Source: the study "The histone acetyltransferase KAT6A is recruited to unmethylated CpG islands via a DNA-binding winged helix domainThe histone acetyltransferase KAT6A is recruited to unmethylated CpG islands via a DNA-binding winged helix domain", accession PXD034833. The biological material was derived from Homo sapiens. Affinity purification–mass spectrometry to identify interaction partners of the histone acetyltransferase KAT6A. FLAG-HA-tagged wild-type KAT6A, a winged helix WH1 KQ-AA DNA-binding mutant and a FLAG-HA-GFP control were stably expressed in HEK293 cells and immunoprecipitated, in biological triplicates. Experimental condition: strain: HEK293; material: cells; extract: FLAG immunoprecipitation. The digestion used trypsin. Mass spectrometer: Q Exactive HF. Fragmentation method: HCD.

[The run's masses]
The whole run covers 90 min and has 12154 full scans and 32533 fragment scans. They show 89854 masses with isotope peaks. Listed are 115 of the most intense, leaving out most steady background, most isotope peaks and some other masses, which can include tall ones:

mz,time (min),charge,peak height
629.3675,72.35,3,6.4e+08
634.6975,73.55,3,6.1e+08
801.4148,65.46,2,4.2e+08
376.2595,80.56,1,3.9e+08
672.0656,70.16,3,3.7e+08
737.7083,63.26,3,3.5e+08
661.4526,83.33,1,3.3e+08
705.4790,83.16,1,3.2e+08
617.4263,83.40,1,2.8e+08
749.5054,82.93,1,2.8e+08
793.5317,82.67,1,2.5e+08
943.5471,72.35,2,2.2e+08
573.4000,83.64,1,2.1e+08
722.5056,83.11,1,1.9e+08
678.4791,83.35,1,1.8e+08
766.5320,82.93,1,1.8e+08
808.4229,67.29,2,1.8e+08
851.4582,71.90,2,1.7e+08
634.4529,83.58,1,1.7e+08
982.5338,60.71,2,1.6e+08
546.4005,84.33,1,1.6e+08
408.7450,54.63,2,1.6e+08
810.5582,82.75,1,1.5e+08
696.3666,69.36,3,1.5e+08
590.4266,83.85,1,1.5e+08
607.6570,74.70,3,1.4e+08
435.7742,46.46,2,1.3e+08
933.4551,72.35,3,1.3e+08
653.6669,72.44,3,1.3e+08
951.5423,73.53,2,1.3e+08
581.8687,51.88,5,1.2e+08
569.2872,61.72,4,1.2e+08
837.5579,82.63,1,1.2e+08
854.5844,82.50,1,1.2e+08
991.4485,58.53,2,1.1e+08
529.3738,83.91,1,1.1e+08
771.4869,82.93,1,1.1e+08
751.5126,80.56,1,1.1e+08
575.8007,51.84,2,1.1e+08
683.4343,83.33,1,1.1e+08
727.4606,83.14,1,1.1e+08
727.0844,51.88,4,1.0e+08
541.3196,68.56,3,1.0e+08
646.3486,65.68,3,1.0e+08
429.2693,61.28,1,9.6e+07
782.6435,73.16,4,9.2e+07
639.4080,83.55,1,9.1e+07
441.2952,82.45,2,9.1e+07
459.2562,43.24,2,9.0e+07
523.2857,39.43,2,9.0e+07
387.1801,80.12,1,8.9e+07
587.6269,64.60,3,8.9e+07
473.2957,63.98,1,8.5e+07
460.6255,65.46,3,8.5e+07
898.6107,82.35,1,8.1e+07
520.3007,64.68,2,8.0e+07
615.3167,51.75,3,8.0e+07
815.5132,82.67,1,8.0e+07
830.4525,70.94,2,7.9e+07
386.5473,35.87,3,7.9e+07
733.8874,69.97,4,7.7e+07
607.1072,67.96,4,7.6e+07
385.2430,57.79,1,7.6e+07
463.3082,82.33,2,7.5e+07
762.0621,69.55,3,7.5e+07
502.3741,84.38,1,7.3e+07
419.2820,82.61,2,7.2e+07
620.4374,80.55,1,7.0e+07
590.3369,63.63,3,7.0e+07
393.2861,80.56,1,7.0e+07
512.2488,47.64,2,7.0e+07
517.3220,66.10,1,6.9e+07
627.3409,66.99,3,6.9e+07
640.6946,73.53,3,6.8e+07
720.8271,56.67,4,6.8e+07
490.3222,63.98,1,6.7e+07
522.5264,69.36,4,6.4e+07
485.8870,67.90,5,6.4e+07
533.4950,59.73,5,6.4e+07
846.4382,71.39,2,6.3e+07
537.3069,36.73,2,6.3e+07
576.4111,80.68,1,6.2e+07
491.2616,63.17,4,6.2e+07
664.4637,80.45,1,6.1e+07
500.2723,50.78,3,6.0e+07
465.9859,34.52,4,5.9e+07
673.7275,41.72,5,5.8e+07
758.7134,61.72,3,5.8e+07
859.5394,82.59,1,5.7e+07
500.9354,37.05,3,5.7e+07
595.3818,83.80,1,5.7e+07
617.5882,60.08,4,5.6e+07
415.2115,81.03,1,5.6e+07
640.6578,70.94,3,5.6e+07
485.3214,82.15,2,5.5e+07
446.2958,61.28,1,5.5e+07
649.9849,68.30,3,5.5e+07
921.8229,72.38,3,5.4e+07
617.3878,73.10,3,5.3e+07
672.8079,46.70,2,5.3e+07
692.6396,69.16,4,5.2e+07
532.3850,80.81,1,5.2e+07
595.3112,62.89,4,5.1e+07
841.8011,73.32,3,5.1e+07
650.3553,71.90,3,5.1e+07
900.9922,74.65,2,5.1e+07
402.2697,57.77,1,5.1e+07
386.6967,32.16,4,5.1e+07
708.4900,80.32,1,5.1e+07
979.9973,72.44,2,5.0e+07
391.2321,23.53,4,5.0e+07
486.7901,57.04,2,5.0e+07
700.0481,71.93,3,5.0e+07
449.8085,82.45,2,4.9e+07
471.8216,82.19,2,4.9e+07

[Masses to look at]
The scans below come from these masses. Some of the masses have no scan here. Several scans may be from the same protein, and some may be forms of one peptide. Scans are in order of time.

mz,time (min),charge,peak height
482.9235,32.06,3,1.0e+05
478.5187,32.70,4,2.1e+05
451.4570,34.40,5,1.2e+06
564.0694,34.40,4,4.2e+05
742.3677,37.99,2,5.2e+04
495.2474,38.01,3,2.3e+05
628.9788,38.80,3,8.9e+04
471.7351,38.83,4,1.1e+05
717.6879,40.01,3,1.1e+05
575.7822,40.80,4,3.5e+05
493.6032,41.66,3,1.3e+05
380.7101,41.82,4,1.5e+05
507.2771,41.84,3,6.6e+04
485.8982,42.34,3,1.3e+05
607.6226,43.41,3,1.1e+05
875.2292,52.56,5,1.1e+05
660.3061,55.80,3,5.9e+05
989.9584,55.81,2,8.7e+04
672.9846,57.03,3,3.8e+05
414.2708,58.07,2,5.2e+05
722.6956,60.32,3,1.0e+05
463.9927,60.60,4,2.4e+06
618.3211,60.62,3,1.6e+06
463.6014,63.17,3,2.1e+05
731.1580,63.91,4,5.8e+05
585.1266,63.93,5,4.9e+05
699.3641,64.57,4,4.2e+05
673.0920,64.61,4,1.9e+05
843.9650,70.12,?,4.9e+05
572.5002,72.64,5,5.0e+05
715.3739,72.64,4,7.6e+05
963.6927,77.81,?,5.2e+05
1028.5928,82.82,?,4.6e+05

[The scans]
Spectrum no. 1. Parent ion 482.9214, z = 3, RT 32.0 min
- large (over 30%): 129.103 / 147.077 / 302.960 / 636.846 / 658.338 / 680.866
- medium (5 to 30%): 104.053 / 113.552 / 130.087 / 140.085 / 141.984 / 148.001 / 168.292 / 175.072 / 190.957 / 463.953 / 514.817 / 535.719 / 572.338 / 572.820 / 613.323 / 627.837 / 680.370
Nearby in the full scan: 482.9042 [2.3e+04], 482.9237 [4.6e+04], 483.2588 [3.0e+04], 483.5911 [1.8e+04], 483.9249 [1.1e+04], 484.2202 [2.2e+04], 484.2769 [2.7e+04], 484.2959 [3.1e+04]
Putative IDs: {"SSEDQGIKGRIEK": "probable"}
Protein: Death-inducer obliterator 1 (DIDO1, Q9BTC0)
Peaks accounted for:
514.817: y9^2
572.338: y10^2 +D
636.846: y11^2 +E
680.370: y12^2 +S
175.072: b2 +SS
129.103: y1-H2O
130.087: y1-NH3
627.837: y11-H2O^2
147.077: a2
680.866: y12^2 iso1

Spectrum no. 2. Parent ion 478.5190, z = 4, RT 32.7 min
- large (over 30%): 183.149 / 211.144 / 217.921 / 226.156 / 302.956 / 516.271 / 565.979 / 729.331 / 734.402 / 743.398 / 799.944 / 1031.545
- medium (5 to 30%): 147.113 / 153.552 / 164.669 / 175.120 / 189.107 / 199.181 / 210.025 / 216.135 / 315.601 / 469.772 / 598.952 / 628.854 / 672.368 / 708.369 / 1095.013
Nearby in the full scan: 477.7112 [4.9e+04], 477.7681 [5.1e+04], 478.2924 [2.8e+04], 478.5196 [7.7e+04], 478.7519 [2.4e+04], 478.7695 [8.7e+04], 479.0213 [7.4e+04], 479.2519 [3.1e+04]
Putative IDs: {"SKPLAASPKPAGLKESSDK": "probable"}
Protein: Microtubule-associated protein 1B (MAP1B, P46821)
Peaks accounted for:
147.113: y1 +K
1031.545: y10
516.271: y10^2
628.854: y12^2 +PK
672.368: y13^2 +S
743.398: y15^2 +AA
799.944: y16^2 +L
565.979: y17^3 +P
216.135: b2 +SK
734.402: y15-H2O^2
183.149: PL-CO internal
211.144: PL internal
226.156: KP internal

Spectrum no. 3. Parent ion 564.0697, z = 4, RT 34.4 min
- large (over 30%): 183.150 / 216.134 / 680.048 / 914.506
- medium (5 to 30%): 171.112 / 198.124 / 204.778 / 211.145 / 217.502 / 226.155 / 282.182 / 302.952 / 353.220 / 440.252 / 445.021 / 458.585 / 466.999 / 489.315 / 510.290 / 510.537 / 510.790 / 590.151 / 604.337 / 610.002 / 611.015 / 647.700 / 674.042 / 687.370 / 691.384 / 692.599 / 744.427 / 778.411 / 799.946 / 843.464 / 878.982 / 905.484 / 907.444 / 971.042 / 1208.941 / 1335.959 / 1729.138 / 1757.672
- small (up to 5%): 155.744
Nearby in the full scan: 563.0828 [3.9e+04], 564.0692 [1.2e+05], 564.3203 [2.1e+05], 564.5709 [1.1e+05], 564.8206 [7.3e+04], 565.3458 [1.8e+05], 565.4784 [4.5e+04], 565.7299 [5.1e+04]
Relative to scan 2, this peptide measures about 342.20 Da heavier. The peaks in common include that scan's b2. Shifted by that mass, divided by the ion's charge: scan 2's y1 to 489.315 (y4 here), y10^2 to 687.370 (y13^2 here), y12^2 to 799.946 (y15^2 here), y13^2 to 843.464 (y16^2 here), y15^2 to 914.506 (y18^2 here).
Putative IDs: {"SKPLAASPKPAGLKESSDKVSR": "secure"}
Protein: Microtubule-associated protein 1B (MAP1B, P46821)
Peaks accounted for:
489.315: y4
604.337: y5 +D
778.411: y7 +SS
907.444: y8 +E
687.370: y13^2
458.585: y13^3
799.946: y15^2 +PK
843.464: y16^2 +S
878.982: y17^2 +A
914.506: y18^2 +A
610.002: y18^3
971.042: y19^2 +L
647.700: y19^3
680.048: y20^3 +P
510.290: y20^4
216.134: b2 +SK
905.484: y18-H2O^2
198.124: b2-H2O
171.112: GL internal
183.150: PL-CO internal
211.145: PL internal
226.155: KP internal
282.182: PLA internal
353.220: PLAA internal
440.252: PLAAS internal
510.537: y20^4 iso1
510.790: y20^4 iso2

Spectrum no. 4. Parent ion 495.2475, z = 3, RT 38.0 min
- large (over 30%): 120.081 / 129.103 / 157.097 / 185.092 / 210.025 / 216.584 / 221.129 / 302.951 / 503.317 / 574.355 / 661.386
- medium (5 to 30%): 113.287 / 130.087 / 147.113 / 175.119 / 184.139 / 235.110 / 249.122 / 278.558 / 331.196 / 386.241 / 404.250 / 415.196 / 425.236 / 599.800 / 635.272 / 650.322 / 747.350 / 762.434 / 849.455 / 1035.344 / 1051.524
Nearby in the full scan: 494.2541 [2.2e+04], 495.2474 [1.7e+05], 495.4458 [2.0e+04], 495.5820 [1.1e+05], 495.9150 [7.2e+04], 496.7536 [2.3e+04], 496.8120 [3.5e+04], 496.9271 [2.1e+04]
Putative IDs: {"SPTFSDSTSAVKEK": "secure"}
Protein: Microtubule-associated protein 1B (MAP1B, P46821)
Peaks accounted for:
147.113: y1 +K
404.250: y3 +KE
503.317: y4 +V
574.355: y5 +A
661.386: y6 +S
331.196: y6^2
762.434: y7 +T
425.236: y8^2 +S
1051.524: y10 +SD
599.800: y11^2 +F
650.322: y12^2 +T
185.092: b2 +SP
635.272: b6
129.103: y1-H2O
130.087: y1-NH3
386.241: y3-H2O
415.196: b4-H2O
157.097: a2
221.129: TF-CO internal
249.122: TF internal
120.081: imm(F)

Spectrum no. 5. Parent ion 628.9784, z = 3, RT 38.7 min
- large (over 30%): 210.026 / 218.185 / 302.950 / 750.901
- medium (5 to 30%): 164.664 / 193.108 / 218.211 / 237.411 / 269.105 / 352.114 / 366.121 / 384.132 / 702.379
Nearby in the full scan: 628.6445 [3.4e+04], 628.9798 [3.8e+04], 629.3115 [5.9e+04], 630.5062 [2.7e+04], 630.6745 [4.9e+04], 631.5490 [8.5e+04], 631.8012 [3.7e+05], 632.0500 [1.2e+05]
Putative IDs: {"HMDPPPAPVQDRSPSPR as its M+1 isotope": "uncertain"}
Protein: Microtubule-associated protein 1B (MAP1B, P46821), if the peptide is right
Peaks accounted for:
702.379: y13^2
750.901: y14^2 +P
269.105: b2 +HM
384.132: b3 +D
366.121: b3-H2O

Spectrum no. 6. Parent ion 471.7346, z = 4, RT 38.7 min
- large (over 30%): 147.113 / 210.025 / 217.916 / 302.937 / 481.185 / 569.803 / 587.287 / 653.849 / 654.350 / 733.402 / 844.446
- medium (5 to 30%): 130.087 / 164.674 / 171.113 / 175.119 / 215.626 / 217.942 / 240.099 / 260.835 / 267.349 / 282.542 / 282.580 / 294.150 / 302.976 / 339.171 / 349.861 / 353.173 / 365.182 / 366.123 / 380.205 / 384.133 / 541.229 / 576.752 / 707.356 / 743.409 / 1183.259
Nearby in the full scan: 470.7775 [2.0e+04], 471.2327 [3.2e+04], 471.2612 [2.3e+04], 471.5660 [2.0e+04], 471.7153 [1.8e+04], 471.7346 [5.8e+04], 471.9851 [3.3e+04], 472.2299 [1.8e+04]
Putative IDs: {"HMDPPPAPVQDRSPSPR": "probable"}
Protein: Microtubule-associated protein 1B (MAP1B, P46821)
Peaks accounted for:
175.119: y1 +R
569.803: y10^2
380.205: y10^3
653.849: y12^2 +PA
384.133: b3 +HMD
481.185: b4 +P
366.123: b3-H2O
654.350: y12^2 iso1

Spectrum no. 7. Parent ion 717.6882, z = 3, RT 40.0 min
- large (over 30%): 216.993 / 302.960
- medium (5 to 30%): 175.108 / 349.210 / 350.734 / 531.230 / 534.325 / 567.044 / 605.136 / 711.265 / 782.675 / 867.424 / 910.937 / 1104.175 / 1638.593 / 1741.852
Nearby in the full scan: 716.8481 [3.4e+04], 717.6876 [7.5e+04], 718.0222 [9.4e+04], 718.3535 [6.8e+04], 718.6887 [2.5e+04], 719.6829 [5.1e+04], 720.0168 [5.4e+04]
Putative IDs: {"TTKSPSDSGYSYETIGKTTK": "uncertain"}
Protein: Microtubule-associated protein 1B (MAP1B, P46821), if the peptide is right
Peaks accounted for:
349.210: y3 +TTK
175.108: y3^2
534.325: y5 +GK
867.424: y16^2
910.937: y17^2 +S

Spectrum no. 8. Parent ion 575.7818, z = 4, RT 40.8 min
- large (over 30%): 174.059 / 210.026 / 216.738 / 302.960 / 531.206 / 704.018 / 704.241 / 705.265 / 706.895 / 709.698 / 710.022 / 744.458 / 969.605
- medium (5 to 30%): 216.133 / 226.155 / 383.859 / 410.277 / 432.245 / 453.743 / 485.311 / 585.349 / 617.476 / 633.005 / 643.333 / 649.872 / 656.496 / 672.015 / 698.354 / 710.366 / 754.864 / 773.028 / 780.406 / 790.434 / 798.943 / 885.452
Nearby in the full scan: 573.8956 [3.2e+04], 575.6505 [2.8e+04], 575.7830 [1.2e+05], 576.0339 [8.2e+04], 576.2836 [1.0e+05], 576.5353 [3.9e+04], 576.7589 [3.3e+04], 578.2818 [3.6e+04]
Putative IDs: {"[Acetyl]-MDDKGDPSNEEAPKAIKPTSK": "favoured", "MDDK[Acetyl]GDPSNEEAPKAIKPTSK": "outside chance"}
Same sequence; the site is what is uncertain.
Protein: Death-inducer obliterator 1 (DIDO1, Q9BTC0)
Peaks accounted for, taking the likeliest candidate:
432.245: y4
744.458: y7 +AIK
969.605: y9 +PK
485.311: y9^2
585.349: y11^2 +EA
649.872: y12^2 +E
706.895: y13^2 +N
798.943: y15^2 +PS
633.005: y18^3 +KGD
709.698: y20^3 +DD
174.059: b1 +[Acetyl]-M
216.133: y2-H2O
790.434: y15-NH3^2
410.277: PKAI internal

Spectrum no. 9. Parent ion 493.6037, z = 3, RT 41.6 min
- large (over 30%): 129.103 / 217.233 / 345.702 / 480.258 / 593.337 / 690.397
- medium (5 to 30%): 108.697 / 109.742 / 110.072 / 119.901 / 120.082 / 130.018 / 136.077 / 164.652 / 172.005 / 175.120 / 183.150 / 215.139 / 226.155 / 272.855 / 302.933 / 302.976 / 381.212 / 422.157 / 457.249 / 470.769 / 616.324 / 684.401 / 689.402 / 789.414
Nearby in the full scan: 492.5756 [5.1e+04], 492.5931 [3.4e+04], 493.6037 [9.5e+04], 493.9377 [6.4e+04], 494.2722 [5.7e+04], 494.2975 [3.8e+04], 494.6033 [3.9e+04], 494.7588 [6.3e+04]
Putative IDs: {"KKDGSSSVPLSFAR": "probable"}
Protein: Nucleolar MIF4G domain-containing protein 1 (NOM1, Q5C9Z4)
Peaks accounted for:
175.120: y1 +R
480.258: y4 +SFA
690.397: y6 +PL
345.702: y6^2
129.103: b2^2 +KK
789.414: b8
120.082: imm(F)

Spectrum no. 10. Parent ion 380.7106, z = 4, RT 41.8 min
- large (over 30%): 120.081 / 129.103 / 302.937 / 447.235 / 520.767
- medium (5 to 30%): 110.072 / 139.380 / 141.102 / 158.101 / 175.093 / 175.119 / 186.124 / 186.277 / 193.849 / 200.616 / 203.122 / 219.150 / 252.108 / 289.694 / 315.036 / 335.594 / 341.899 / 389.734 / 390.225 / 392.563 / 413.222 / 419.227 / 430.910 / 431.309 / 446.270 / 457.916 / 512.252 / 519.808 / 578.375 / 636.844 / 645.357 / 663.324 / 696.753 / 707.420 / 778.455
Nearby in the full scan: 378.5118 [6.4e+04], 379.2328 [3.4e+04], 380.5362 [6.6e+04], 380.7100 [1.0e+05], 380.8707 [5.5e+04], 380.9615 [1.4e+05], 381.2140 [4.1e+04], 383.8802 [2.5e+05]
Putative IDs: {"MVNHFIAEFKRK": "secure"}
Protein: Heat shock cognate 71 kDa protein (HSPA8, P11142)
Peaks accounted for:
431.309: y3 +KRK
578.375: y4 +F
289.694: y4^2
707.420: y5 +E
778.455: y6 +A
389.734: y6^2
446.270: y7^2 +I
519.808: y8^2 +F
392.563: y9^3 +H
645.357: y10^2 +N
129.103: y1-H2O
636.844: y10-NH3^2
203.122: a2
110.072: imm(H)
120.081: imm(F)

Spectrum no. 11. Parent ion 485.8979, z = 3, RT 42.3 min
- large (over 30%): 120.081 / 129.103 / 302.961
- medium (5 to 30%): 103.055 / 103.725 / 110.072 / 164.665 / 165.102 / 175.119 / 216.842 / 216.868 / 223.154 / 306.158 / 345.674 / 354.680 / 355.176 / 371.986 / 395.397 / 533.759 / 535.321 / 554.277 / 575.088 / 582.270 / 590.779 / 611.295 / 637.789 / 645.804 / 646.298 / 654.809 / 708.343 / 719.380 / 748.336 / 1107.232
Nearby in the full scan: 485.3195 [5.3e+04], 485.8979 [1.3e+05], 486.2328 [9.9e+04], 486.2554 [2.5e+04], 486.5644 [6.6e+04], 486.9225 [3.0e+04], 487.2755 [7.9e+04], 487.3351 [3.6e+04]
Putative IDs: {"FQDRSNPGTFMR": "secure"}
Protein: A-kinase anchor protein 8 (AKAP8, O43823)
Peaks accounted for:
175.119: y1 +R
306.158: y2 +M
554.277: y4 +TF
611.295: y5 +G
708.343: y6 +P
354.680: y6^2
590.779: y10^2
654.809: y11^2 +Q
748.336: b6
345.674: y6-H2O^2
582.270: y10-NH3^2
645.804: y11-H2O^2
646.298: y11-NH3^2
120.081: imm(F)

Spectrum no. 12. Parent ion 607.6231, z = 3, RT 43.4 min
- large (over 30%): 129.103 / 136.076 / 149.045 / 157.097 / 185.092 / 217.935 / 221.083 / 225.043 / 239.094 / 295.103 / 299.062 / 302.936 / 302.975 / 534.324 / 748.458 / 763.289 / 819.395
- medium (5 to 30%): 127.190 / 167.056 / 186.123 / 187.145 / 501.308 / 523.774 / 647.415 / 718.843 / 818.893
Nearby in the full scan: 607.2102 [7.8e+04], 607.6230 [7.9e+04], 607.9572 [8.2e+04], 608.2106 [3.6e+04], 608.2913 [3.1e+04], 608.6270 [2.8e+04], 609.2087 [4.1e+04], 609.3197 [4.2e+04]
Putative IDs: {"SPSDSGYSYETIGKTTK": "probable"}
Protein: Microtubule-associated protein 1B (MAP1B, P46821)
Peaks accounted for:
534.324: y5
647.415: y6 +I
748.458: y7 +T
818.893: y15^2
185.092: b2 +SP
129.103: y1-H2O
763.289: b8-H2O
157.097: a2
136.076: imm(Y)
819.395: y15^2 iso1

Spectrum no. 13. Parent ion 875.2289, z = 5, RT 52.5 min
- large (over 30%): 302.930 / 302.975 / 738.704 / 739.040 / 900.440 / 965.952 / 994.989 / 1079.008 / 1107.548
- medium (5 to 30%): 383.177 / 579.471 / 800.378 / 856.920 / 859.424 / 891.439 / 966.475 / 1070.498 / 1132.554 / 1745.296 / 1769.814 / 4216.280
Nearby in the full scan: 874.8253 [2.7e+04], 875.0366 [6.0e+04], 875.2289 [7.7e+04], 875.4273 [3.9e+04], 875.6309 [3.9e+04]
Putative IDs: {"NIPNHKTSNHVGNGEISPMEPQGTLDITQQDTAKGDQLER as its M+2 isotope": "uncertain"}
Protein: AT-rich interactive domain-containing protein 2 (ARID2, Q68CP9), if the peptide is right
Peaks accounted for:
1132.554: y10
859.424: y15^2
966.475: y17^2 +TL
994.989: y18^2 +G
1107.548: y20^2 +PQ
738.704: y20^3
800.378: b15^2
856.920: b16^2 +I
900.440: b17^2 +S
1079.008: b20^2 +PME
891.439: b17-H2O^2
1070.498: b20-NH3^2
739.040: y20^3 iso1

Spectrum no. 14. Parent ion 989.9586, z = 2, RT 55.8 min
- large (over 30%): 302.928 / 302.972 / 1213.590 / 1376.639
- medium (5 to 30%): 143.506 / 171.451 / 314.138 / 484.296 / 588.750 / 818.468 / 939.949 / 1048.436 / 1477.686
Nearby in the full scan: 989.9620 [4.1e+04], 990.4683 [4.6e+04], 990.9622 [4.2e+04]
Putative IDs: {"TPDTSTYCYETAEKITR": "probable"}
Protein: Microtubule-associated protein 1B (MAP1B, P46821)
Peaks accounted for:
818.468: y7
1213.590: y10 +CYE
1376.639: y11 +Y
1477.686: y12 +T
314.138: b3 +TPD

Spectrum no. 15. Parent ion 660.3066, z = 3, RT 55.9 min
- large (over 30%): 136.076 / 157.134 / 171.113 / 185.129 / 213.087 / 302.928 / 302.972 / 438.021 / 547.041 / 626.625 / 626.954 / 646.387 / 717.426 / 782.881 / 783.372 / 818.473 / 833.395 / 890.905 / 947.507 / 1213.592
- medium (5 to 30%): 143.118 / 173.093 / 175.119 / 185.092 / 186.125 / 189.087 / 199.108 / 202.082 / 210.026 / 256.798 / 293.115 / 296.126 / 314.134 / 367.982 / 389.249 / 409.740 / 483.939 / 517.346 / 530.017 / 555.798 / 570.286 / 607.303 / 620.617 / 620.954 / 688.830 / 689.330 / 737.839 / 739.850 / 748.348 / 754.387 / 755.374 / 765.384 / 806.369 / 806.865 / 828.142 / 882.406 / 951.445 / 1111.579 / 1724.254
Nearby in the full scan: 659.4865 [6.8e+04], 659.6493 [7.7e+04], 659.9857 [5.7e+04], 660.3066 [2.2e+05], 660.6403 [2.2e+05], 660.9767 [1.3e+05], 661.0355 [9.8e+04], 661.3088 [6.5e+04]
Same neutral mass as scan 14, at another charge and at about the same time. The peaks in common include that scan's b3, y7 and y10.
Putative IDs: {"TPDTSTYCYETAEKITR": "secure"}
Protein: Microtubule-associated protein 1B (MAP1B, P46821)
Peaks accounted for:
175.119: y1 +R
389.249: y3 +IT
517.346: y4 +K
646.387: y5 +E
717.426: y6 +A
818.473: y7 +T
409.740: y7^2
947.507: y8 +E
555.798: y9^2 +Y
1213.592: y10 +C
607.303: y10^2
688.830: y11^2 +Y
833.395: y14^2 +TST
890.905: y15^2 +D
626.625: y16^3 +P
199.108: b2 +TP
314.134: b3 +D
186.125: y3-H2O^2
296.126: b3-H2O
171.113: a2
173.093: TA internal
185.092: PD-CO internal
189.087: TS internal
213.087: PD internal
293.115: YE internal
136.076: imm(Y)
626.954: y16^3 iso1
689.330: y11^2 iso1

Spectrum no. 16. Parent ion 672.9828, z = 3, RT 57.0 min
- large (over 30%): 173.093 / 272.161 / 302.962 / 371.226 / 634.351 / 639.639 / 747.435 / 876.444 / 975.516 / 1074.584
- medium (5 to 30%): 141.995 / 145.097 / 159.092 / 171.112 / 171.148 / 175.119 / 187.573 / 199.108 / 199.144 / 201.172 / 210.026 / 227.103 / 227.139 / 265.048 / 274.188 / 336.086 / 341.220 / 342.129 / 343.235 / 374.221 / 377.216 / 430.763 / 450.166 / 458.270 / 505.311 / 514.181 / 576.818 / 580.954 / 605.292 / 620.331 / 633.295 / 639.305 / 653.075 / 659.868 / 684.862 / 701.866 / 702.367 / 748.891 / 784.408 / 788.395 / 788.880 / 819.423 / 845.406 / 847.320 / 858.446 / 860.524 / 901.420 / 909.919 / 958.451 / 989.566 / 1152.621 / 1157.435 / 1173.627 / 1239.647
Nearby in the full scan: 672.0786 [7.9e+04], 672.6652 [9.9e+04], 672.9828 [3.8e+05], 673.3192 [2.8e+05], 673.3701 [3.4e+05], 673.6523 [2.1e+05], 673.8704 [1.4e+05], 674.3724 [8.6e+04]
Putative IDs: {"TPEDGDYSYEIIEKTTR": "secure"}
Protein: Microtubule-associated protein 1B (MAP1B, P46821)
Peaks accounted for:
175.119: y1 +R
377.216: y3 +TT
505.311: y4 +K
634.351: y5 +E
747.435: y6 +I
374.221: y6^2
860.524: y7 +I
430.763: y7^2
989.566: y8 +E
1152.621: y9 +Y
576.818: y9^2
1239.647: y10 +S
620.331: y10^2
701.866: y11^2 +Y
845.406: y14^2 +DGD
909.919: y15^2 +E
958.451: y16^2 +P
639.305: y16^3
199.108: b2 +TP
1157.435: b10
901.420: y15-NH3^2
847.320: b8-H2O
171.112: a2
342.129: PED internal
514.181: PEDGD internal
639.639: y16^3 iso1
702.367: y11^2 iso1
Probably co-isolated: TAVVVGTITDDVR, charge 2, m/z 673.37; its peaks: b2 173.093, b3 272.161, y2 274.188, b4 371.226, y5 605.292, y7 819.423, y8 876.444, y9 975.516, y10 1074.584

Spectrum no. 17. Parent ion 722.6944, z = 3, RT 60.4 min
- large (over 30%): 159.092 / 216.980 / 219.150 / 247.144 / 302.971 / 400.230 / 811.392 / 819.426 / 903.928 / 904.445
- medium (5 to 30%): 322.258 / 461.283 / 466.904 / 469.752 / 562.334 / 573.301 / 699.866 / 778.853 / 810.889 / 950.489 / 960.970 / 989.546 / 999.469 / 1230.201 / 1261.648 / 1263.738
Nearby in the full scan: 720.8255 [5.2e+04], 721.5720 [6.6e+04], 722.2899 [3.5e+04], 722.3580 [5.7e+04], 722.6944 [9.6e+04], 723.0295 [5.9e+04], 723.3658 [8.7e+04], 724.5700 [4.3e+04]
Putative IDs: {"VFIWNNMGSQGIQETGKTR": "probable"}
Protein: Zinc finger and BTB domain-containing protein 10 (ZBTB10, Q96DT7)
Peaks accounted for:
461.283: y4
562.334: y5 +T
819.426: y7 +QE
989.546: y9 +GI
1261.648: y12 +GSQ
810.889: y15^2 +NNM
903.928: y16^2 +W
247.144: b2 +VF
219.150: a2
159.092: imm(W)
811.392: y15^2 iso1

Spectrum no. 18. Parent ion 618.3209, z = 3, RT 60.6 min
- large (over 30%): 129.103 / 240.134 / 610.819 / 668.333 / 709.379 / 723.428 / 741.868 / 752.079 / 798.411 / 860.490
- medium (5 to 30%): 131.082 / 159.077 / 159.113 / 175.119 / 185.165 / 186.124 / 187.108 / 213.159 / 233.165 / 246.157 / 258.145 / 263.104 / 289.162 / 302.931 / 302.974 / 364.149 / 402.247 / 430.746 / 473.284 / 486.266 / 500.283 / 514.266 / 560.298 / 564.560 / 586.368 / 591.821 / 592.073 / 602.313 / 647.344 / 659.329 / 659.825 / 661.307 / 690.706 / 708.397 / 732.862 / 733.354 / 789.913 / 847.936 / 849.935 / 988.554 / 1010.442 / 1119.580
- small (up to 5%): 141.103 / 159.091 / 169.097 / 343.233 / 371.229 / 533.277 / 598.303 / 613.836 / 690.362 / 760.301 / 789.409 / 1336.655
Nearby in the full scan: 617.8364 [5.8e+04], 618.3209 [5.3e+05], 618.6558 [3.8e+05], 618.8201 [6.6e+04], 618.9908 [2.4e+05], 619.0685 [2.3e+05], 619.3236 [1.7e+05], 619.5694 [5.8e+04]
Putative IDs: {"ASVLFDTMQHHLALNR": "secure"}
Protein: Microtubule-associated protein 1B (MAP1B, P46821)
Peaks accounted for:
175.119: y1 +R
289.162: y2 +N
402.247: y3 +L
473.284: y4 +A
586.368: y5 +L
723.428: y6 +H
860.490: y7 +H
430.746: y7^2
988.554: y8 +Q
1119.580: y9 +M
560.298: y9^2
610.819: y10^2 +T
668.333: y11^2 +D
741.868: y12^2 +F
798.411: y13^2 +L
159.077: b2 +AS
258.145: b3 +V
371.229: b4 +L
486.266: y8-NH3^2
602.313: y10-NH3^2
659.329: y11-H2O^2
659.825: y11-NH3^2
732.862: y12-H2O^2
733.354: y12-NH3^2
789.409: y13-H2O^2
240.134: b3-H2O
500.283: b5-H2O
131.082: a2
343.233: a4
159.113: SV-CO internal
169.097: SV-H2O internal
185.165: VL-CO internal
187.108: SV internal
213.159: VL internal
263.104: FD internal
364.149: FDT internal
789.913: y13-H2O^2 iso1

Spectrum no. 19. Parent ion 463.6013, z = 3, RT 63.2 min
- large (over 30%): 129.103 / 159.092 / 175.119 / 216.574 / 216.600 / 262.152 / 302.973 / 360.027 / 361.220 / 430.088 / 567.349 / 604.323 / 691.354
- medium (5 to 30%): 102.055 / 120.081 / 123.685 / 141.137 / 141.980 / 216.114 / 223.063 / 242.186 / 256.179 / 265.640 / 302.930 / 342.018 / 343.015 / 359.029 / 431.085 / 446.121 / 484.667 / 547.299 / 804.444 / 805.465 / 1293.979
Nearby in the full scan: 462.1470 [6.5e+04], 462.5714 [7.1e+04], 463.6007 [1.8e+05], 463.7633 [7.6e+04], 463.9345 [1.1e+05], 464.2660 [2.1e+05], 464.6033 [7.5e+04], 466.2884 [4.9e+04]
Putative IDs: {"ETLKLISGWVSR": "secure"}
Protein: Exportin-1 (XPO1, O14980)
Peaks accounted for:
175.119: y1 +R
262.152: y2 +S
361.220: y3 +V
547.299: y4 +W
604.323: y5 +G
691.354: y6 +S
804.444: y7 +I
265.640: y4-NH3^2
567.349: b5-H2O
102.055: a1
242.186: LK internal
159.092: imm(W)

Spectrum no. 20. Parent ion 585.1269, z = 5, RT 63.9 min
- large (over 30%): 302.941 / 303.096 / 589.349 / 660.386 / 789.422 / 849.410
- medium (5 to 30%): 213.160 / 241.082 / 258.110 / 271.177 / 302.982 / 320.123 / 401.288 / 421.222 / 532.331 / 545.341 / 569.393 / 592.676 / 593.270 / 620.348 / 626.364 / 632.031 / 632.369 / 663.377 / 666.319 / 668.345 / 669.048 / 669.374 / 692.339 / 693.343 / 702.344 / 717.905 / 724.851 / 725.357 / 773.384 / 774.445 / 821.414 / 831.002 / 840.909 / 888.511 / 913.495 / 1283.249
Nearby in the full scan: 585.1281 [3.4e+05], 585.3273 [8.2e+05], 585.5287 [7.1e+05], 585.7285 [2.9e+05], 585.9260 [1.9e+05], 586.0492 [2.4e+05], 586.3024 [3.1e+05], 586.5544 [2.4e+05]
Putative IDs: {"AVEKRFPHDKLLLLDTQQEAGMLLR": "probable"}
Protein: Pre-rRNA-processing protein TSR1 homolog (TSR1, Q2NL82)
Peaks accounted for:
401.288: y3 +LLR
532.331: y4 +M
589.349: y5 +G
660.386: y6 +A
789.422: y7 +E
717.905: b12^2
774.445: b13^2 +L
831.002: b14^2 +L
888.511: b15^2 +D
592.676: b15^3
626.364: b16^3 +T
669.048: b17^3 +Q
271.177: y2-NH3
258.110: QE internal

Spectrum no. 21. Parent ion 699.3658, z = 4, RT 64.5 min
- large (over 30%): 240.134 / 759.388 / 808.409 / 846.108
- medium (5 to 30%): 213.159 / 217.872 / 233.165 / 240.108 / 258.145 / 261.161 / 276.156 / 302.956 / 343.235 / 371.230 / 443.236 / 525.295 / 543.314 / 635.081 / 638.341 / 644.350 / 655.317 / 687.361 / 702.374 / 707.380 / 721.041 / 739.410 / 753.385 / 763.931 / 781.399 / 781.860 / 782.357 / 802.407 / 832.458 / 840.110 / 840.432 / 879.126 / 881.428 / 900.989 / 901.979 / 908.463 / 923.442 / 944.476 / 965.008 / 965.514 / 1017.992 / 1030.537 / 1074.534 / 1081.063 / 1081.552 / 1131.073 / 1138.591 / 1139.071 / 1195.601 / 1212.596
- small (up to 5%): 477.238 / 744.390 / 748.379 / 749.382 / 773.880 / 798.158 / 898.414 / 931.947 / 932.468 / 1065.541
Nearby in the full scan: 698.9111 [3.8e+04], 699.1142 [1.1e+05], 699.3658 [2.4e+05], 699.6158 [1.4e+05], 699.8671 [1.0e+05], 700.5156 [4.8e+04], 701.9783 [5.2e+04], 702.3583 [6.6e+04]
Putative IDs: {"ASVLFDTMQHHLALNRDLSTPGLEK as its M+1 isotope": "secure"}
Protein: Microtubule-associated protein 1B (MAP1B, P46821)
Peaks accounted for:
276.156: y2 +EK
543.314: y5 +PGL
763.931: y14^2
832.458: y15^2 +H
900.989: y16^2 +H
1030.537: y18^2 +MQ
687.361: y18^3
1081.063: y19^2 +T
721.041: y19^3
759.388: y20^3 +D
808.409: y21^3 +F
846.108: y22^3 +L
879.126: y23^3 +V
258.145: b3 +ASV
371.230: b4 +L
802.407: b22^3
240.134: b3-H2O
343.235: a4
213.159: VL internal
233.165: LF-CO internal
261.161: LF internal

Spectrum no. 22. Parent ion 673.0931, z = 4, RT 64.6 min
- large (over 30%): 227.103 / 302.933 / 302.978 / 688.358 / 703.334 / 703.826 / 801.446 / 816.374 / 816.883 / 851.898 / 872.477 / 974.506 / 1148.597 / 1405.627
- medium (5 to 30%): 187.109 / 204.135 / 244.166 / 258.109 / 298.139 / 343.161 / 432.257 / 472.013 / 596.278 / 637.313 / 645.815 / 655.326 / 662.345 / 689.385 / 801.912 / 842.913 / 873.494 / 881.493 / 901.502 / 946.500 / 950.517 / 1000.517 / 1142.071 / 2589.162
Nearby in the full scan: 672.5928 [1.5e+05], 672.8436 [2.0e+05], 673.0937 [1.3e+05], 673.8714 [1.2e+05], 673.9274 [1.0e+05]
Putative IDs: {"SPSPRHPDVSMVDPEALAIEQNLGK as its M+2 isotope": "probable"}
Protein: Microtubule-associated protein 1B (MAP1B, P46821)
Peaks accounted for:
204.135: y2 +GK
688.358: y6
801.446: y7 +I
872.477: y8 +A
662.345: b6
596.278: b11^2
645.815: b12^2 +V
1405.627: b13 +D
703.334: b13^2
816.374: b15^2 +PE
851.898: b16^2 +A
1000.517: b19^2 +LAI
187.109: y2-NH3
637.313: b12-NH3^2
227.103: PE internal
258.109: EQ internal
298.139: PEA internal

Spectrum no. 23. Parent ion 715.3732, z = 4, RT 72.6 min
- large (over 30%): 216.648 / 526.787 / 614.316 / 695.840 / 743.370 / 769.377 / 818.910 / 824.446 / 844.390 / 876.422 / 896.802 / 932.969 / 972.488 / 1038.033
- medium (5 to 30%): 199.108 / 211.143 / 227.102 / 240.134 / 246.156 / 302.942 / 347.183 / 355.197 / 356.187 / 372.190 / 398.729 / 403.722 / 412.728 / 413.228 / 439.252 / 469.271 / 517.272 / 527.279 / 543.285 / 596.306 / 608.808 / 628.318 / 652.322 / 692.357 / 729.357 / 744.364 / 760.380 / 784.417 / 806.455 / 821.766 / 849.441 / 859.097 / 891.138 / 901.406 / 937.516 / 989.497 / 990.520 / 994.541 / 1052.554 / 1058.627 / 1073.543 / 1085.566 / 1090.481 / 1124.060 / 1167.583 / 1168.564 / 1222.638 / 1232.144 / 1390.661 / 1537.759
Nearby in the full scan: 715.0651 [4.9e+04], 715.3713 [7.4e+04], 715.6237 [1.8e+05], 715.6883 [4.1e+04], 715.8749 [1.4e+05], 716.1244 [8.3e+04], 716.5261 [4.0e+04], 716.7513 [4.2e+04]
Putative IDs: {"AVPEKSTAPLLDVFSSMLKDTTSQHR": "secure"}
Protein: Death-inducer obliterator 1 (DIDO1, Q9BTC0)
Peaks accounted for:
527.279: y4
628.318: y5 +T
729.357: y6 +T
844.390: y7 +D
972.488: y8 +K
1085.566: y9 +L
543.285: y9^2
608.808: y10^2 +M
652.322: y11^2 +S
1390.661: y12 +S
695.840: y12^2
1537.759: y13 +F
769.377: y13^2
818.910: y14^2 +V
876.422: y15^2 +D
932.969: y16^2 +L
989.497: y17^2 +L
1038.033: y18^2 +P
692.357: y18^3
1073.543: y19^2 +A
1124.060: y20^2 +T
1167.583: y21^2 +S
896.802: y24^3 +PEK
784.417: b8
994.541: b10 +PL
356.187: y6-H2O^2
760.380: y13-H2O^2
1222.638: y22-H2O^2
199.108: PE-CO internal
211.143: PL internal
227.102: PE internal
355.197: PEK internal
439.252: PLLD internal
614.316: PEKSTA internal

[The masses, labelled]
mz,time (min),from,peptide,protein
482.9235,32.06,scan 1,SSEDQGIKGRIEK,DIDO1
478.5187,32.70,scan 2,SKPLAASPKPAGLKESSDK,MAP1B
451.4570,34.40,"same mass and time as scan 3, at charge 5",SKPLAASPKPAGLKESSDKVSR,MAP1B
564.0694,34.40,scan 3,SKPLAASPKPAGLKESSDKVSR,MAP1B
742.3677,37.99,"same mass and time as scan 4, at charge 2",SPTFSDSTSAVKEK,MAP1B
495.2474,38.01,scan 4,SPTFSDSTSAVKEK,MAP1B
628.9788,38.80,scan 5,HMDPPPAPVQDRSPSPR as its M+1 isotope (uncertain),"MAP1B, if the peptide is right"
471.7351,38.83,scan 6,HMDPPPAPVQDRSPSPR,MAP1B
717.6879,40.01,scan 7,TTKSPSDSGYSYETIGKTTK (uncertain),"MAP1B, if the peptide is right"
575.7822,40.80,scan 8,[Acetyl]-MDDKGDPSNEEAPKAIKPTSK (site uncertain),DIDO1
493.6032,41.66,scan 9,KKDGSSSVPLSFAR,NOM1
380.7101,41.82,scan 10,MVNHFIAEFKRK,HSPA8
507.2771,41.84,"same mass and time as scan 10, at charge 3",MVNHFIAEFKRK,HSPA8
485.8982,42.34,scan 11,FQDRSNPGTFMR,AKAP8
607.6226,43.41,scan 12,SPSDSGYSYETIGKTTK,MAP1B
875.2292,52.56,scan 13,NIPNHKTSNHVGNGEISPMEPQGTLDITQQDTAKGDQLER as its M+2 isotope (uncertain),"ARID2, if the peptide is right"
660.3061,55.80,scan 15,TPDTSTYCYETAEKITR,MAP1B
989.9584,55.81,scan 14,TPDTSTYCYETAEKITR,MAP1B
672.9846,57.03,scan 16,TPEDGDYSYEIIEKTTR,MAP1B
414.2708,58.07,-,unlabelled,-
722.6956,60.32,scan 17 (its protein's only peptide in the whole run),VFIWNNMGSQGIQETGKTR,ZBTB10 (rests on one peptide)
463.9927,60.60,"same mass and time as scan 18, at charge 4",ASVLFDTMQHHLALNR,MAP1B
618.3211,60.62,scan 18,ASVLFDTMQHHLALNR,MAP1B
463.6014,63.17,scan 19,ETLKLISGWVSR,XPO1
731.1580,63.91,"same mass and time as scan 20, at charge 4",AVEKRFPHDKLLLLDTQQEAGMLLR,TSR1
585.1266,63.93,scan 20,AVEKRFPHDKLLLLDTQQEAGMLLR,TSR1
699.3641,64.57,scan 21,ASVLFDTMQHHLALNRDLSTPGLEK as its M+1 isotope,MAP1B
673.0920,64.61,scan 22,SPSPRHPDVSMVDPEALAIEQNLGK as its M+2 isotope,MAP1B
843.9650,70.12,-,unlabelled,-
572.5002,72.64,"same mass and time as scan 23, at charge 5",AVPEKSTAPLLDVFSSMLKDTTSQHR,DIDO1
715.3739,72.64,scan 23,AVPEKSTAPLLDVFSSMLKDTTSQHR,DIDO1
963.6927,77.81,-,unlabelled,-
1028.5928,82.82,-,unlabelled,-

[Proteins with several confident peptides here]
- Scans 1, 8 and 23: 3 peptides of Death-inducer obliterator 1 (DIDO1, Q9BTC0). These scans cover residues 1-21, 360-372 and 820-845 of its 2240 residues.
- Scans 2, 3, 4, 6, 12, 14, 15, 16, 18, 21 and 22: 10 peptides of Microtubule-associated protein 1B (MAP1B, P46821). These scans cover residues 1797-1810, 1834-1858, 1915-1948, 2034-2050, 2197-2233 and 2265-2286 of its 2468 residues. Scans 5 and 7 may belong here too.